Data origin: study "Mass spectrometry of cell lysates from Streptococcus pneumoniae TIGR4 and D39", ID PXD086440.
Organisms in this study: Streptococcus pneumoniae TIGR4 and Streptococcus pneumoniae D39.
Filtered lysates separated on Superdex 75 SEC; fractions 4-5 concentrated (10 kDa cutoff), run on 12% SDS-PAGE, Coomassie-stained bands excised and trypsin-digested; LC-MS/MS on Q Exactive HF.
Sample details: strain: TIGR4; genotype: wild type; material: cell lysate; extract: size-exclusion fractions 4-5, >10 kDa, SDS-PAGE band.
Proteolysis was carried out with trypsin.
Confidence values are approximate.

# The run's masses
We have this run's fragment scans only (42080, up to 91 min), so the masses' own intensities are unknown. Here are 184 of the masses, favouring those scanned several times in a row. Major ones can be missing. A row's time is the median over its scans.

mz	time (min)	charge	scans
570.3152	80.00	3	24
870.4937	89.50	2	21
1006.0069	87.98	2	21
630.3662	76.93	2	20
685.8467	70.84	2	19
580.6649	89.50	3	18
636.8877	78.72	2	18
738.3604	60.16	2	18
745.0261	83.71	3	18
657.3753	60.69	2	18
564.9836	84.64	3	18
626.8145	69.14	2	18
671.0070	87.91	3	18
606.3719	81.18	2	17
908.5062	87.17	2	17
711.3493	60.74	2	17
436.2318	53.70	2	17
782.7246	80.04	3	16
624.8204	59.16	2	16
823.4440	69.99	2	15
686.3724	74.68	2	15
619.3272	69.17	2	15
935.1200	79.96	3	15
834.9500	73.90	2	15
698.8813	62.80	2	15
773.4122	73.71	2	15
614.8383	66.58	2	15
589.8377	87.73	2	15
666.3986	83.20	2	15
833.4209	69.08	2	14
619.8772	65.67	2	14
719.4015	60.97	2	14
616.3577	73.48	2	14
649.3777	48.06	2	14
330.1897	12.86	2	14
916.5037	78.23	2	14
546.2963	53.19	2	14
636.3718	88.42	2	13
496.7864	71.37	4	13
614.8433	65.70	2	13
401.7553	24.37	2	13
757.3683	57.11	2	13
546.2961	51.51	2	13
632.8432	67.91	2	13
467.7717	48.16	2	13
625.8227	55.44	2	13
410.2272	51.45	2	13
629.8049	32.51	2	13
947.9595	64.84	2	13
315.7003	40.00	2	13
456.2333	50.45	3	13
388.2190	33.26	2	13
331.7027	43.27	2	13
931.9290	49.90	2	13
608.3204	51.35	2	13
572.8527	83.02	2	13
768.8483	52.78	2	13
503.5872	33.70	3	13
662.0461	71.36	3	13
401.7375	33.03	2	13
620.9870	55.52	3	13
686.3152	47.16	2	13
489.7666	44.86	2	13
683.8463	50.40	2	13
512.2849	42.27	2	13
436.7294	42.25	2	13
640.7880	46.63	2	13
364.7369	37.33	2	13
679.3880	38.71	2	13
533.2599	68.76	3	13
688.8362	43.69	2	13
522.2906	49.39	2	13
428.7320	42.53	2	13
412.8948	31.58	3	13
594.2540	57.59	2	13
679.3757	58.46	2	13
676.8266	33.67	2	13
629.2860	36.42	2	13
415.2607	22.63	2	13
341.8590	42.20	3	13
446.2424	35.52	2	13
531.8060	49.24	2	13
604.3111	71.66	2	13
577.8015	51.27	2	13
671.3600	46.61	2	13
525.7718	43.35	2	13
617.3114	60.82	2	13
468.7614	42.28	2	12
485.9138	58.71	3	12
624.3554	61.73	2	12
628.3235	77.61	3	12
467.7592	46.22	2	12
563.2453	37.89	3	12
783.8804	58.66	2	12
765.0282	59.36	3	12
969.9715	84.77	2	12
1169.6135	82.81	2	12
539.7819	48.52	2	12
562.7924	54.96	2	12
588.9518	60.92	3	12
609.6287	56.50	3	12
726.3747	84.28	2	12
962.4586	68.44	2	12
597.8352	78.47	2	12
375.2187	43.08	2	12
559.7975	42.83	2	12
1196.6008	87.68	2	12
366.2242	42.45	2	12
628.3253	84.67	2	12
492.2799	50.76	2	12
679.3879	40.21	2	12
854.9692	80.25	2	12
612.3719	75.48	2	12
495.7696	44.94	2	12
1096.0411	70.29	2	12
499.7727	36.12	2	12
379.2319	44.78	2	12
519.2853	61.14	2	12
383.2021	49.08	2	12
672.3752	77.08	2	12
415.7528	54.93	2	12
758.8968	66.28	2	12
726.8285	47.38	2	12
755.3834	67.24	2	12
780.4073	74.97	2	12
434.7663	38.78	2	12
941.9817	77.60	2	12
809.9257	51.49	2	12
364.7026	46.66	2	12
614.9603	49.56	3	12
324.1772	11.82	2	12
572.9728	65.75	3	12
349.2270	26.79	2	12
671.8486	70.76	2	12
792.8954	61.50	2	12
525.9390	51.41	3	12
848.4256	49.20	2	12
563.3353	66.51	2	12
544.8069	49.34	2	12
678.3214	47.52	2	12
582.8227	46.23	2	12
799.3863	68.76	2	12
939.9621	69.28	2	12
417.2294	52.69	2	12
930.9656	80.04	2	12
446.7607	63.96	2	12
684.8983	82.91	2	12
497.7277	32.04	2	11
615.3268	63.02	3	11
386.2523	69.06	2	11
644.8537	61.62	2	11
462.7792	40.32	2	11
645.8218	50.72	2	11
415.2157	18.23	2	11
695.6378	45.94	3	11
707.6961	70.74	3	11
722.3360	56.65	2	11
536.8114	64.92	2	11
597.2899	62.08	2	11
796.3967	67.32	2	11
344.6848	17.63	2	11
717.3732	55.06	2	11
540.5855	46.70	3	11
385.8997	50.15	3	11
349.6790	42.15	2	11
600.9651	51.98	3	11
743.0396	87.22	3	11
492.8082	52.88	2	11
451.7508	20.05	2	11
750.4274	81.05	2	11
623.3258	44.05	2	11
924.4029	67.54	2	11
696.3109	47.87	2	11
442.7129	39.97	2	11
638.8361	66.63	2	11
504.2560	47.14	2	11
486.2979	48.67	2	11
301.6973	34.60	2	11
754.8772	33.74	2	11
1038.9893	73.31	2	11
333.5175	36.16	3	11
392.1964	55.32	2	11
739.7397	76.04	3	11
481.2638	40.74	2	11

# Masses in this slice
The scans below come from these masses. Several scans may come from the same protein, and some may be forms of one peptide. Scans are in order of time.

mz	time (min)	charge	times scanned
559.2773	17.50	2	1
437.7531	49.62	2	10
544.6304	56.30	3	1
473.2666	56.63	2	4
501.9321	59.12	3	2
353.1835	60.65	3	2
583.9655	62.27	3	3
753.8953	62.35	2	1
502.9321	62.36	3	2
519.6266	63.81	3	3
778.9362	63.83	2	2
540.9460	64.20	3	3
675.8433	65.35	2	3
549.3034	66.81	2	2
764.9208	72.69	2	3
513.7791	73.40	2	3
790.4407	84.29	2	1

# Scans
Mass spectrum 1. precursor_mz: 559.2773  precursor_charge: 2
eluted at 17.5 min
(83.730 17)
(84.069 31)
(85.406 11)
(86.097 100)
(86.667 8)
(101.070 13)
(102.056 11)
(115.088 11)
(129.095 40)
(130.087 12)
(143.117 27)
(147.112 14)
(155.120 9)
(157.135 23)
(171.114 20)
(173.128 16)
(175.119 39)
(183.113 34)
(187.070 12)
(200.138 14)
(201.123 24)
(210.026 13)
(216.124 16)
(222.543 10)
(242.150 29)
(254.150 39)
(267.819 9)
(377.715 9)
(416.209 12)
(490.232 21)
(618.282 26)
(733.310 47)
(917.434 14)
Identified fragments:
ion	m/z
imm L/I	86.097
y6	733.310
b3-H2O	254.150
y1	175.119
b2-H2O	183.113
y5	618.282
b2	201.123
a2	173.128
y8	917.434
imm Q	101.070
imm E	102.056
Best hit: LSAIDQAEDR, probability 99%

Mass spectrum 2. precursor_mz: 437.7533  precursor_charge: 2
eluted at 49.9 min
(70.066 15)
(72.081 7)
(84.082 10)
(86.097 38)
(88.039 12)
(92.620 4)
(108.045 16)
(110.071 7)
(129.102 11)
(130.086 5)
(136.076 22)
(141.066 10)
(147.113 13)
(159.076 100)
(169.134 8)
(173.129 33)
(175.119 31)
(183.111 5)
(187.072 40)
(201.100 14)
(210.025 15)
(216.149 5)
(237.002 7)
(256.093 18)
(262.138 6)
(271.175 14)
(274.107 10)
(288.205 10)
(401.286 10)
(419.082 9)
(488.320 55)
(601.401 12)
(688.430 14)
Identified fragments:
ion	m/z
a2	159.076
y4	488.320
b2	187.072
imm L/I	86.097
y1	175.119
b3-H2O	256.093
y2-NH3	271.175
y6	688.430
y5	601.401
a1	88.039
y2	288.205
b3	274.107
y3	401.286
Best hit: DASLSIIR, probability 99%

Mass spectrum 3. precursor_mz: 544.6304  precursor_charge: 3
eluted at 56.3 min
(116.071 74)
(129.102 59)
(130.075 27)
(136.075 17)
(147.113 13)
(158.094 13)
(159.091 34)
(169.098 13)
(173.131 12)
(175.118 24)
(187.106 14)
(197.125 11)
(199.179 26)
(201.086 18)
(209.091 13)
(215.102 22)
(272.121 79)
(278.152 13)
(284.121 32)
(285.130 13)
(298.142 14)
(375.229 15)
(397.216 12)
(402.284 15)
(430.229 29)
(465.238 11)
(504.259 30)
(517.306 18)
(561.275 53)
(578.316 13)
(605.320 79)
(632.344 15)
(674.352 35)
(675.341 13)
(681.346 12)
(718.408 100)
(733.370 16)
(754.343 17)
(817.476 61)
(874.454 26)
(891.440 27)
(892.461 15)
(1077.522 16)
Identified fragments:
ion	m/z
imm W	159.091
y8	891.440
y1	175.118
y4	517.306
y6	733.370
y9	1077.522
y5	632.344
y3	402.284
y1-NH3	158.094
Best hit: KIAELWGTTDDKVR, probability 99%

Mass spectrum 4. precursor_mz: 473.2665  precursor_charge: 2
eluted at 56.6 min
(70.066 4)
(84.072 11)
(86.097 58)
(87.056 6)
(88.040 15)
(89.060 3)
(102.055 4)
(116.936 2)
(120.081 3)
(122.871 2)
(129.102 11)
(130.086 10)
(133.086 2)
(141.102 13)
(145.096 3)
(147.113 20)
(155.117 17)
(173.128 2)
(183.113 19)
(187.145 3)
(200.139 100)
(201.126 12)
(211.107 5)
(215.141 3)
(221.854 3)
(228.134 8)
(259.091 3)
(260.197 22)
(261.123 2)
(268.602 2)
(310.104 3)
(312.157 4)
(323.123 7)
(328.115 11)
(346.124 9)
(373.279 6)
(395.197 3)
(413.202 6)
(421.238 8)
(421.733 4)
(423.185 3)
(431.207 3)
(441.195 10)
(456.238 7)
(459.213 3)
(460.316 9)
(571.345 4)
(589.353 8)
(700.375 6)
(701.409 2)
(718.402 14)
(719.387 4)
Identified fragments:
ion	m/z
a2	200.139
imm L/I	86.097
y2	260.197
y1	147.113
y6	718.402
y1-H2O	129.102
int. EES-H2O	328.115
y1-NH3	130.086
int. EES	346.124
y4	460.316
b2	228.134
y5	589.353
y6-H2O	700.375
a1	87.056
y3	373.279
b2-NH3	211.107
y5-H2O	571.345
imm E	102.055
int. EE	259.091
Best hit: NIEESLLK, probability 99%

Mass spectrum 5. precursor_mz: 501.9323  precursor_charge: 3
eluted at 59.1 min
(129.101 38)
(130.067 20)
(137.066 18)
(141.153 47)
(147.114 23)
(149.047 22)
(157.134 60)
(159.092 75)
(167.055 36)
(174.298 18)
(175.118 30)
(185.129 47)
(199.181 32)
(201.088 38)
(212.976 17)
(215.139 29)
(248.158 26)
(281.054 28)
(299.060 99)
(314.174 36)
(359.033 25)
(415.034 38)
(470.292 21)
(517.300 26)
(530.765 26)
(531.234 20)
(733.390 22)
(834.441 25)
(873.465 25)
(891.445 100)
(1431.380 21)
Compared with scan 3, this peptide measures about 128.09 Da lighter. The peaks in common include that scan's y1, y4 and y8.
Identified fragments:
ion	m/z
y8	891.445
imm W	159.092
a2	157.134
b2	185.129
int. AE	201.088
b3	314.174
y1	175.118
y9-NH3++	530.765
y4	517.300
y7	834.441
y6	733.390
Best hit: IAELWGTTDDKVR, probability 99%

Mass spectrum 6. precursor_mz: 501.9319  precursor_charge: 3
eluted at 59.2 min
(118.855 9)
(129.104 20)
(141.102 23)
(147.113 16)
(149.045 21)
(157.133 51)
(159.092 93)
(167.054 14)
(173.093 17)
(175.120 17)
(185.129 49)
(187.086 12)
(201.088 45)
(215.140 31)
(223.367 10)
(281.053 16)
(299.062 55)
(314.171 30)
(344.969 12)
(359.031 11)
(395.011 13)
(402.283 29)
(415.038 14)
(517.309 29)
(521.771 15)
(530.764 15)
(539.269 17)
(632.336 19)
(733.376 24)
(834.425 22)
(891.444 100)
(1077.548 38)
The same precursor as scan 5 and at about the same time. Shared peaks include scan 5's b2, b3, y1, y4, y6, y7 and y8.
Identified fragments:
ion	m/z
y8	891.444
imm W	159.092
a2	157.133
b2	185.129
int. AE	201.088
b3	314.171
y4	517.309
y3	402.283
y6	733.376
y7	834.425
y5	632.336
int. AE-CO	173.093
y9++	539.269
y1	175.120
Best hit: IAELWGTTDDKVR, probability 99%

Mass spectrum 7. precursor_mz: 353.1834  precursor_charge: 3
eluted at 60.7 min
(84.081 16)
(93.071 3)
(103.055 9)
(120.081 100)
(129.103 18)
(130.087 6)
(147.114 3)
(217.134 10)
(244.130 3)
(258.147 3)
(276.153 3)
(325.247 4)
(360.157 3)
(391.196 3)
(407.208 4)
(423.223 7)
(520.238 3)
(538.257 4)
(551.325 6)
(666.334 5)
Identified fragments:
ion	m/z
imm F	120.081
y1-H2O	129.103
imm K-NH3	84.081
a2	217.134
y3	423.223
y1-NH3	130.087
y4	551.325
y5	666.334
y6++	407.208
y2	276.153
int. PFD	360.157
int. DKFE	520.238
y1	147.114
y2-H2O	258.147
int. DK	244.130
int. FDK	391.196
Best hit: FPFDKFEK, probability 99%

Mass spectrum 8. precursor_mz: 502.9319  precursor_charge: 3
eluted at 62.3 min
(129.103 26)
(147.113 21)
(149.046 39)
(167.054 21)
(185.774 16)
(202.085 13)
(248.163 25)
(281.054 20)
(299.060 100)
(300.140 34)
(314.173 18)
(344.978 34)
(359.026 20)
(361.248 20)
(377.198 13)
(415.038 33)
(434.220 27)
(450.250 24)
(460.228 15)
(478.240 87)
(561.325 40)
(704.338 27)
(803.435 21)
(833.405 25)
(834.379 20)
Identified fragments:
ion	m/z
b4	478.240
y5	561.325
b6	704.338
y1-H2O	129.103
y2	248.163
a4	450.250
y7	803.435
y1	147.113
y3	361.248
int. EIA	314.173
b4-H2O	460.228
b3	377.198
Best hit: RGYTPEEIAELTK, probability 99%

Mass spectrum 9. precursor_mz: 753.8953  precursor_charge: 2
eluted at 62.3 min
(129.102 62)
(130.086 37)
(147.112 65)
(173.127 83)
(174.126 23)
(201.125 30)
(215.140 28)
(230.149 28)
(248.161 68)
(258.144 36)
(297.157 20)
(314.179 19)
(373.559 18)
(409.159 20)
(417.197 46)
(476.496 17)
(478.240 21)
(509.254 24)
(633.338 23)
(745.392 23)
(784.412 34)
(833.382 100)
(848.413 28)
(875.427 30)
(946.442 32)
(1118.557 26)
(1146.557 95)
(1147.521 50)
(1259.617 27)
The same neutral mass as scan 8, in a different charge state and at about the same time. The peaks in common include that scan's b4, y1 and y2.
Identified fragments:
ion	m/z
b7	833.382
b10	1146.557
y2	248.161
y1	147.112
y1-H2O	129.102
b7++	417.197
y1-NH3	130.086
int. LT	215.140
y2-H2O	230.149
b11	1259.617
b9++	509.254
precursor-NH3++	745.392
b4	478.240
Best hit: RGYTPEEIAELTK, probability 99%

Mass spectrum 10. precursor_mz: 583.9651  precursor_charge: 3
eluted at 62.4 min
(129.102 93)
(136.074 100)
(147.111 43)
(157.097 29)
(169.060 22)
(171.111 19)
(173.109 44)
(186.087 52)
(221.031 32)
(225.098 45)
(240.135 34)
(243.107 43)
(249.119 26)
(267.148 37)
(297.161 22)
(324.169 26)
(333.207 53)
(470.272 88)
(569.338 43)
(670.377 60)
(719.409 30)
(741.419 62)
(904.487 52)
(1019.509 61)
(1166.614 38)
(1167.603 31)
Identified fragments:
ion	m/z
imm Y	136.074
y1-H2O	129.102
y4	470.272
y7	741.419
y9	1019.509
y6	670.377
y3	333.207
int. GQ	186.087
y8	904.487
int. HS	225.098
y1	147.111
int. GQG	243.107
y5	569.338
int. GV	157.097
b2	171.111
Best hit: IGQGVEFDYATVHSVK, probability 99%

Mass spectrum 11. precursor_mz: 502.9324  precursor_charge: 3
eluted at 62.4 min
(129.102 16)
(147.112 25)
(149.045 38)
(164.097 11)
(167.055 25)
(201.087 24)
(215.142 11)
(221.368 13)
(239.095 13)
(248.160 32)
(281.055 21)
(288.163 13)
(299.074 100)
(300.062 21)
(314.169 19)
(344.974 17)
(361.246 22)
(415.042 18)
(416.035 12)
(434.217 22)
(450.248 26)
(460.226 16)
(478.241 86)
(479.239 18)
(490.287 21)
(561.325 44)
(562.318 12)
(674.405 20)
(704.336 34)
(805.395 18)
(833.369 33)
Same neutral mass as scan 9, in a different charge state and at about the same time. Shared peaks include that scan's b4, b7, y1 and y2.
Identified fragments:
ion	m/z
b4	478.241
y5	561.325
b6	704.336
b7	833.369
y2	248.160
a4	450.248
y1	147.112
int. AE	201.087
y3	361.246
y4	490.287
y6	674.405
int. EIA	314.169
b4-H2O	460.226
y1-H2O	129.102
Best hit: RGYTPEEIAELTK, probability 99%

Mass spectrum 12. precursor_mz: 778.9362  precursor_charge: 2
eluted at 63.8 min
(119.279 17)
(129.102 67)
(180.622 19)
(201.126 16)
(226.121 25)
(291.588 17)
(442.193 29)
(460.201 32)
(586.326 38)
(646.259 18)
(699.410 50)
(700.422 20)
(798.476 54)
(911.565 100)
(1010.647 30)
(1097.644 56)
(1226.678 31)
Identified fragments:
ion	m/z
y9	911.565
y8	798.476
y7	699.410
y6	586.326
b4	460.201
b4-H2O	442.193
Best hit: SDKESVLVLGSGPIR, probability 90%

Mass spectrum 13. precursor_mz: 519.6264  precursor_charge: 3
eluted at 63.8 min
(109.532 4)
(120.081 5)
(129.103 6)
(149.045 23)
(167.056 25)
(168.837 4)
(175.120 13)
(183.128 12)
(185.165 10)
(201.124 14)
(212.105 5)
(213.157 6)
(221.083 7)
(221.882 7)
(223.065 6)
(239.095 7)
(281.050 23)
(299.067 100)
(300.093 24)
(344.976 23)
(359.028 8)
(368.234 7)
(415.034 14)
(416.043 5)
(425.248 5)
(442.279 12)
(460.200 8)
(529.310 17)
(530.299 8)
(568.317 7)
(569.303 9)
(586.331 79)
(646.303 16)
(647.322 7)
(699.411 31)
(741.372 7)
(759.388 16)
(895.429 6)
The same neutral mass as scan 12, in a different charge state and at about the same time. The peaks in common include scan 12's b4, y6 and y7.
Identified fragments:
ion	m/z
y6	586.331
y7	699.411
y5	529.310
b7	759.388
b6	646.303
y1	175.120
y4	442.279
y6-NH3	569.303
b4	460.200
y3-NH3	368.234
b7-H2O	741.372
y6-H2O	568.317
y4-NH3	425.248
Best hit: SDKESVLVLGSGPIR, probability 99%

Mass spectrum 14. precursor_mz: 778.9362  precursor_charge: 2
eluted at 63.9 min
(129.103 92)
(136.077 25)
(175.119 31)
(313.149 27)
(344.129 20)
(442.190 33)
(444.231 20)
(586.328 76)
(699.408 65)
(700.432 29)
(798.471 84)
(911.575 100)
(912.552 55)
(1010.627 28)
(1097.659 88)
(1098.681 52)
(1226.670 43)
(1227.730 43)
The same precursor as scan 12 and at about the same time. Recurring here: scan 12's y6, y7, y8 and y9.
Identified fragments:
ion	m/z
y9	911.575
y11	1097.659
y8	798.471
y6	586.328
y7	699.408
b4-H2O	442.190
y1	175.119
y10	1010.627
b3-H2O	313.149
Best hit: SDKESVLVLGSGPIR, probability 99%

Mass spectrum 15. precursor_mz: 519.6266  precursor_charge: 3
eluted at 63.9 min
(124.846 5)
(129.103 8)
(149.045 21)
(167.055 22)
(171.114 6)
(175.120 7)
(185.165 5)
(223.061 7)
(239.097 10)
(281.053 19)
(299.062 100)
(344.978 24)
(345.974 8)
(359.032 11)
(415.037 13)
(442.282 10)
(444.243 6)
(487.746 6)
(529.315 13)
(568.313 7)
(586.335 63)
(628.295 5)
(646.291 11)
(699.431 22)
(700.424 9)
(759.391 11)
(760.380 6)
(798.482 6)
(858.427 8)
Same neutral mass as scan 14, in a different charge state and at about the same time. The peaks in common include scan 14's y1, y6 and y8.
Identified fragments:
ion	m/z
y6	586.335
y7	699.431
y5	529.315
b7	759.391
y4	442.282
y1	175.120
y6-H2O	568.313
y8	798.482
b6-H2O	628.295
Best hit: SDKESVLVLGSGPIR, probability 90%

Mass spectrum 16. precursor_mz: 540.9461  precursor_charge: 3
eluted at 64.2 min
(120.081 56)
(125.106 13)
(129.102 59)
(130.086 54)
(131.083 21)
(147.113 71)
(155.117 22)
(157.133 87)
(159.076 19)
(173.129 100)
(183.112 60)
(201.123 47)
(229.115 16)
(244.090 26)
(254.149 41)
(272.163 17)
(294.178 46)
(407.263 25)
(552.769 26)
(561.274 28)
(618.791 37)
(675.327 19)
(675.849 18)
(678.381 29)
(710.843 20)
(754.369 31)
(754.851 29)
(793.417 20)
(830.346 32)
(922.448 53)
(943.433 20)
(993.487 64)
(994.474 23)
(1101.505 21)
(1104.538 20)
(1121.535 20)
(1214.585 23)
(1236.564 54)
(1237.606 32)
Against scan 1, this peptide measures about 503.28 Da heavier. Recurring here: that scan's b2. Moved by the same mass: scan 1's y1 to 678.381 (y5 here), y5 to 1121.535 (y9 here), y6 to 1236.564 (y10 here).
Identified fragments:
ion	m/z
a2	173.129
y1	147.113
y8	993.487
b2-H2O	183.112
y1-H2O	129.102
imm F	120.081
y1-NH3	130.086
y10	1236.564
y7	922.448
b2	201.123
y2	294.178
b3-H2O	254.149
y10++	618.791
y13++	754.369
y5	678.381
y9++	561.274
int. DQ	244.090
y9-NH3++	552.769
y3	407.263
b11	1214.585
y9	1121.535
y12++	710.843
y6	793.417
b9	943.433
y9-NH3	1104.538
int. SA	159.076
y11++	675.327
b3	272.163
int. ID	229.115
Best hit: LSAIDQAEDRDLFK, probability 99%

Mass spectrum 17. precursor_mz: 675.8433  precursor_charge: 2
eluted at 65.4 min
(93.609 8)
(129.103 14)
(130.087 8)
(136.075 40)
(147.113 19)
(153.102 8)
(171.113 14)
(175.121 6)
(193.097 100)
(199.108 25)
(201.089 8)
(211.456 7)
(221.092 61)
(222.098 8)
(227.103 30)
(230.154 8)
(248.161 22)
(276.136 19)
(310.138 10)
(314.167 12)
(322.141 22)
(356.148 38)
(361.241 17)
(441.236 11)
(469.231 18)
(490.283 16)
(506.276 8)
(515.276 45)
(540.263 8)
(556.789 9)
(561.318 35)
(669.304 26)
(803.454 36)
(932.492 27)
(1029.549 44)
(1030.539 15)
Compared with scan 8, the neutral mass is about 156.10 Da lighter. Recurring here: scan 8's y1, y2, y3, y5 and y7. Shifted by that mass: scan 8's b3 to 221.092 (b2 here), b4 to 322.141 (b3 here).
Identified fragments:
ion	m/z
a2	193.097
b2	221.092
y9++	515.276
y9	1029.549
imm Y	136.075
y7	803.454
y5	561.318
int. PE	227.103
y8	932.492
int. PEEIAE	669.304
int. TP	199.108
b3	322.141
y2	248.161
y1	147.113
int. PEEI	469.231
y3	361.241
y4	490.283
y1-H2O	129.103
int. TP-CO	171.113
y10-H2O++	556.789
y2-H2O	230.154
y1-NH3	130.087
y9-H2O++	506.276
int. AE	201.089
int. PEEIA	540.263
Best hit: GYTPEEIAELTK, probability 99%

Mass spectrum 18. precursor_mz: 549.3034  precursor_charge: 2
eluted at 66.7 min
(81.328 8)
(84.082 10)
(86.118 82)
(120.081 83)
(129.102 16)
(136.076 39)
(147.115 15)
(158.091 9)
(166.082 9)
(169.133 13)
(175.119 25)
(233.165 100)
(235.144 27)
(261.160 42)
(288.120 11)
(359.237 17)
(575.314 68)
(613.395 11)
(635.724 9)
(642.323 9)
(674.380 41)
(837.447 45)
Identified fragments:
ion	m/z
a2	233.165
imm F	120.081
y5	575.314
y7	837.447
b2	261.160
y6	674.380
imm Y	136.076
y1	175.119
y3	359.237
int. SEA	288.120
y1-NH3	158.091
Best hit: LFYVSEAIR, probability 99%

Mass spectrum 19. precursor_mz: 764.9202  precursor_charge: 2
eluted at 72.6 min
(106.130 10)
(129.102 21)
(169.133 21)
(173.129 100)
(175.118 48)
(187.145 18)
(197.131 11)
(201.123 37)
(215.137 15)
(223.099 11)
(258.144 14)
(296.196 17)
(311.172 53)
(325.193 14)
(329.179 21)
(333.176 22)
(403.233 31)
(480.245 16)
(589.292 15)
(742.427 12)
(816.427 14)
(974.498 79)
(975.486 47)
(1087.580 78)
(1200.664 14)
Identified fragments:
ion	m/z
int. VT-CO	173.129
y9	974.498
y10	1087.580
b4-H2O	311.172
y1	175.118
int. VT	201.123
y3	403.233
b4	329.179
y5	589.292
y11	1200.664
int. GVT	258.144
y7	816.427
Best hit: AGVTILGTQVADLDR, probability 99%

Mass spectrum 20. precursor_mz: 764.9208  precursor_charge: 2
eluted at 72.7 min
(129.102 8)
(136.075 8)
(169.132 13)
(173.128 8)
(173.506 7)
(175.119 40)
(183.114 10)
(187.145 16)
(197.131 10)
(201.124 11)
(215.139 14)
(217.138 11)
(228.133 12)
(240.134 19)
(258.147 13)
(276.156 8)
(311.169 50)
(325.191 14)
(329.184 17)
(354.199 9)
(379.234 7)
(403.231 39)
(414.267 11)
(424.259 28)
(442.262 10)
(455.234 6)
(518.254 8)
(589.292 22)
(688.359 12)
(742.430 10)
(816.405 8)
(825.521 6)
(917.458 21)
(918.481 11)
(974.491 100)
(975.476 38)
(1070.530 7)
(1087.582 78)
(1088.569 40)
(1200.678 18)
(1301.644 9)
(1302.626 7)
Same precursor as scan 19 and at about the same time. The peaks in common include that scan's b4, y1, y3, y5, y9, y10 and y11.
Identified fragments:
ion	m/z
y9	974.491
y10	1087.582
b4-H2O	311.169
y1	175.119
y3	403.231
b5-H2O	424.259
y5	589.292
y8	917.458
y11	1200.678
b4	329.184
int. TI-CO	187.145
int. TI	215.139
y6	688.359
b3	228.133
a5	414.267
int. VT	201.124
b5	442.262
int. VT-H2O	183.114
y4	518.254
int. VT-CO	173.128
y7	816.405
y10-NH3	1070.530
Best hit: AGVTILGTQVADLDR, probability 99%

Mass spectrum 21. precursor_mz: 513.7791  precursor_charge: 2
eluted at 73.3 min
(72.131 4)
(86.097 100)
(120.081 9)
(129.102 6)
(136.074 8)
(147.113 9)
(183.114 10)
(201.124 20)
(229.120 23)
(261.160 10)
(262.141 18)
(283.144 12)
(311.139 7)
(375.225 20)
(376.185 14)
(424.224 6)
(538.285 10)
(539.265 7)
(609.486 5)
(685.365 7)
Identified fragments:
ion	m/z
imm L/I	86.097
b2	229.120
y3	375.225
a2	201.124
y2	262.141
int. FY-CO	283.144
int. IF	261.160
y4	538.285
imm F	120.081
y1	147.113
imm Y	136.074
y5	685.365
int. FY	311.139
y1-H2O	129.102
int. IFY	424.224
Best hit: IDIFYLDK, probability 98%

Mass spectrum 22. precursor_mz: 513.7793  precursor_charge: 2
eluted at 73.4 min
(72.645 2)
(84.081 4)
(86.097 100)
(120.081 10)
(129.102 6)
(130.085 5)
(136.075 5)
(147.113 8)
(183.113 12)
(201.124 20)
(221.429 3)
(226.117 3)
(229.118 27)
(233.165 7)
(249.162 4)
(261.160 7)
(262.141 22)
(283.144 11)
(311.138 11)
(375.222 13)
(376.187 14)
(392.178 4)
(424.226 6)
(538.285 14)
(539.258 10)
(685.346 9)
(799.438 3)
Same precursor as scan 21 and at about the same time. Recurring here: that scan's b2, y1, y2, y3 and y4.
Identified fragments:
ion	m/z
imm L/I	86.097
b2	229.118
y2	262.141
a2	201.124
int. DIF	376.187
y4	538.285
y3	375.222
int. FY-CO	283.144
int. FY	311.138
imm F	120.081
y5	685.346
y1	147.113
int. IF	261.160
int. IF-CO	233.165
y1-H2O	129.102
imm Y	136.075
y1-NH3	130.085
imm K-NH3	84.081
int. YLD	392.178
Best hit: IDIFYLDK, probability 99%

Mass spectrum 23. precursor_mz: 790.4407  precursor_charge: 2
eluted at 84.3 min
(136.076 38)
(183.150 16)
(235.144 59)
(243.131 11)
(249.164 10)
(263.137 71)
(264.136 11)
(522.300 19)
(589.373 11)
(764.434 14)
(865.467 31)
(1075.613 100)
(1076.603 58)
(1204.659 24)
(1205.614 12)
Identified fragments:
ion	m/z
y9	1075.613
b2	263.137
a2	235.144
imm Y	136.076
y7	865.467
y10	1204.659
y4	522.300
y6	764.434
int. IE	243.131
Best hit: VYIEPITLEFVTR, probability 99%

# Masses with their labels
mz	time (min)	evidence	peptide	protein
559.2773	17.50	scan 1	LSAIDQAEDR	carB
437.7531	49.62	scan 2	DASLSIIR	carB
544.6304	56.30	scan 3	KIAELWGTTDDKVR	carB
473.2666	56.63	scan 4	NIEESLLK	carB
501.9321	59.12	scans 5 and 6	IAELWGTTDDKVR	carB
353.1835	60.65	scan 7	FPFDKFEK	carB
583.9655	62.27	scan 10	IGQGVEFDYATVHSVK	carB
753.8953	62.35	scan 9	RGYTPEEIAELTK	carB
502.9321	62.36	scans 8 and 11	RGYTPEEIAELTK	carB
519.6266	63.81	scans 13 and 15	SDKESVLVLGSGPIR	carB
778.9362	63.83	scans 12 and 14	SDKESVLVLGSGPIR	carB
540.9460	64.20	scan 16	LSAIDQAEDRDLFK	carB
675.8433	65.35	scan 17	GYTPEEIAELTK	carB
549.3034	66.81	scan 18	LFYVSEAIR	carB
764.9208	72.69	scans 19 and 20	AGVTILGTQVADLDR	carB
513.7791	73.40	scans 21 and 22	IDIFYLDK	carB
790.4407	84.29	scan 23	VYIEPITLEFVTR	carB

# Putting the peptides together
- Scans 1, 2, 3, 4, 5, 6, 7, 8, 9, 10, 11, 12, 13, 14, 15, 16, 17, 18, 19, 20, 21, 22 and 23: 15 peptides of Carbamoyl phosphate synthase large chain (carB, Q04K48). These scans cover residues 64-76, 120-133, 266-273, 360-367, 388-395, 432-461, 494-507, 549-579 and 649-663 of its 1058 residues.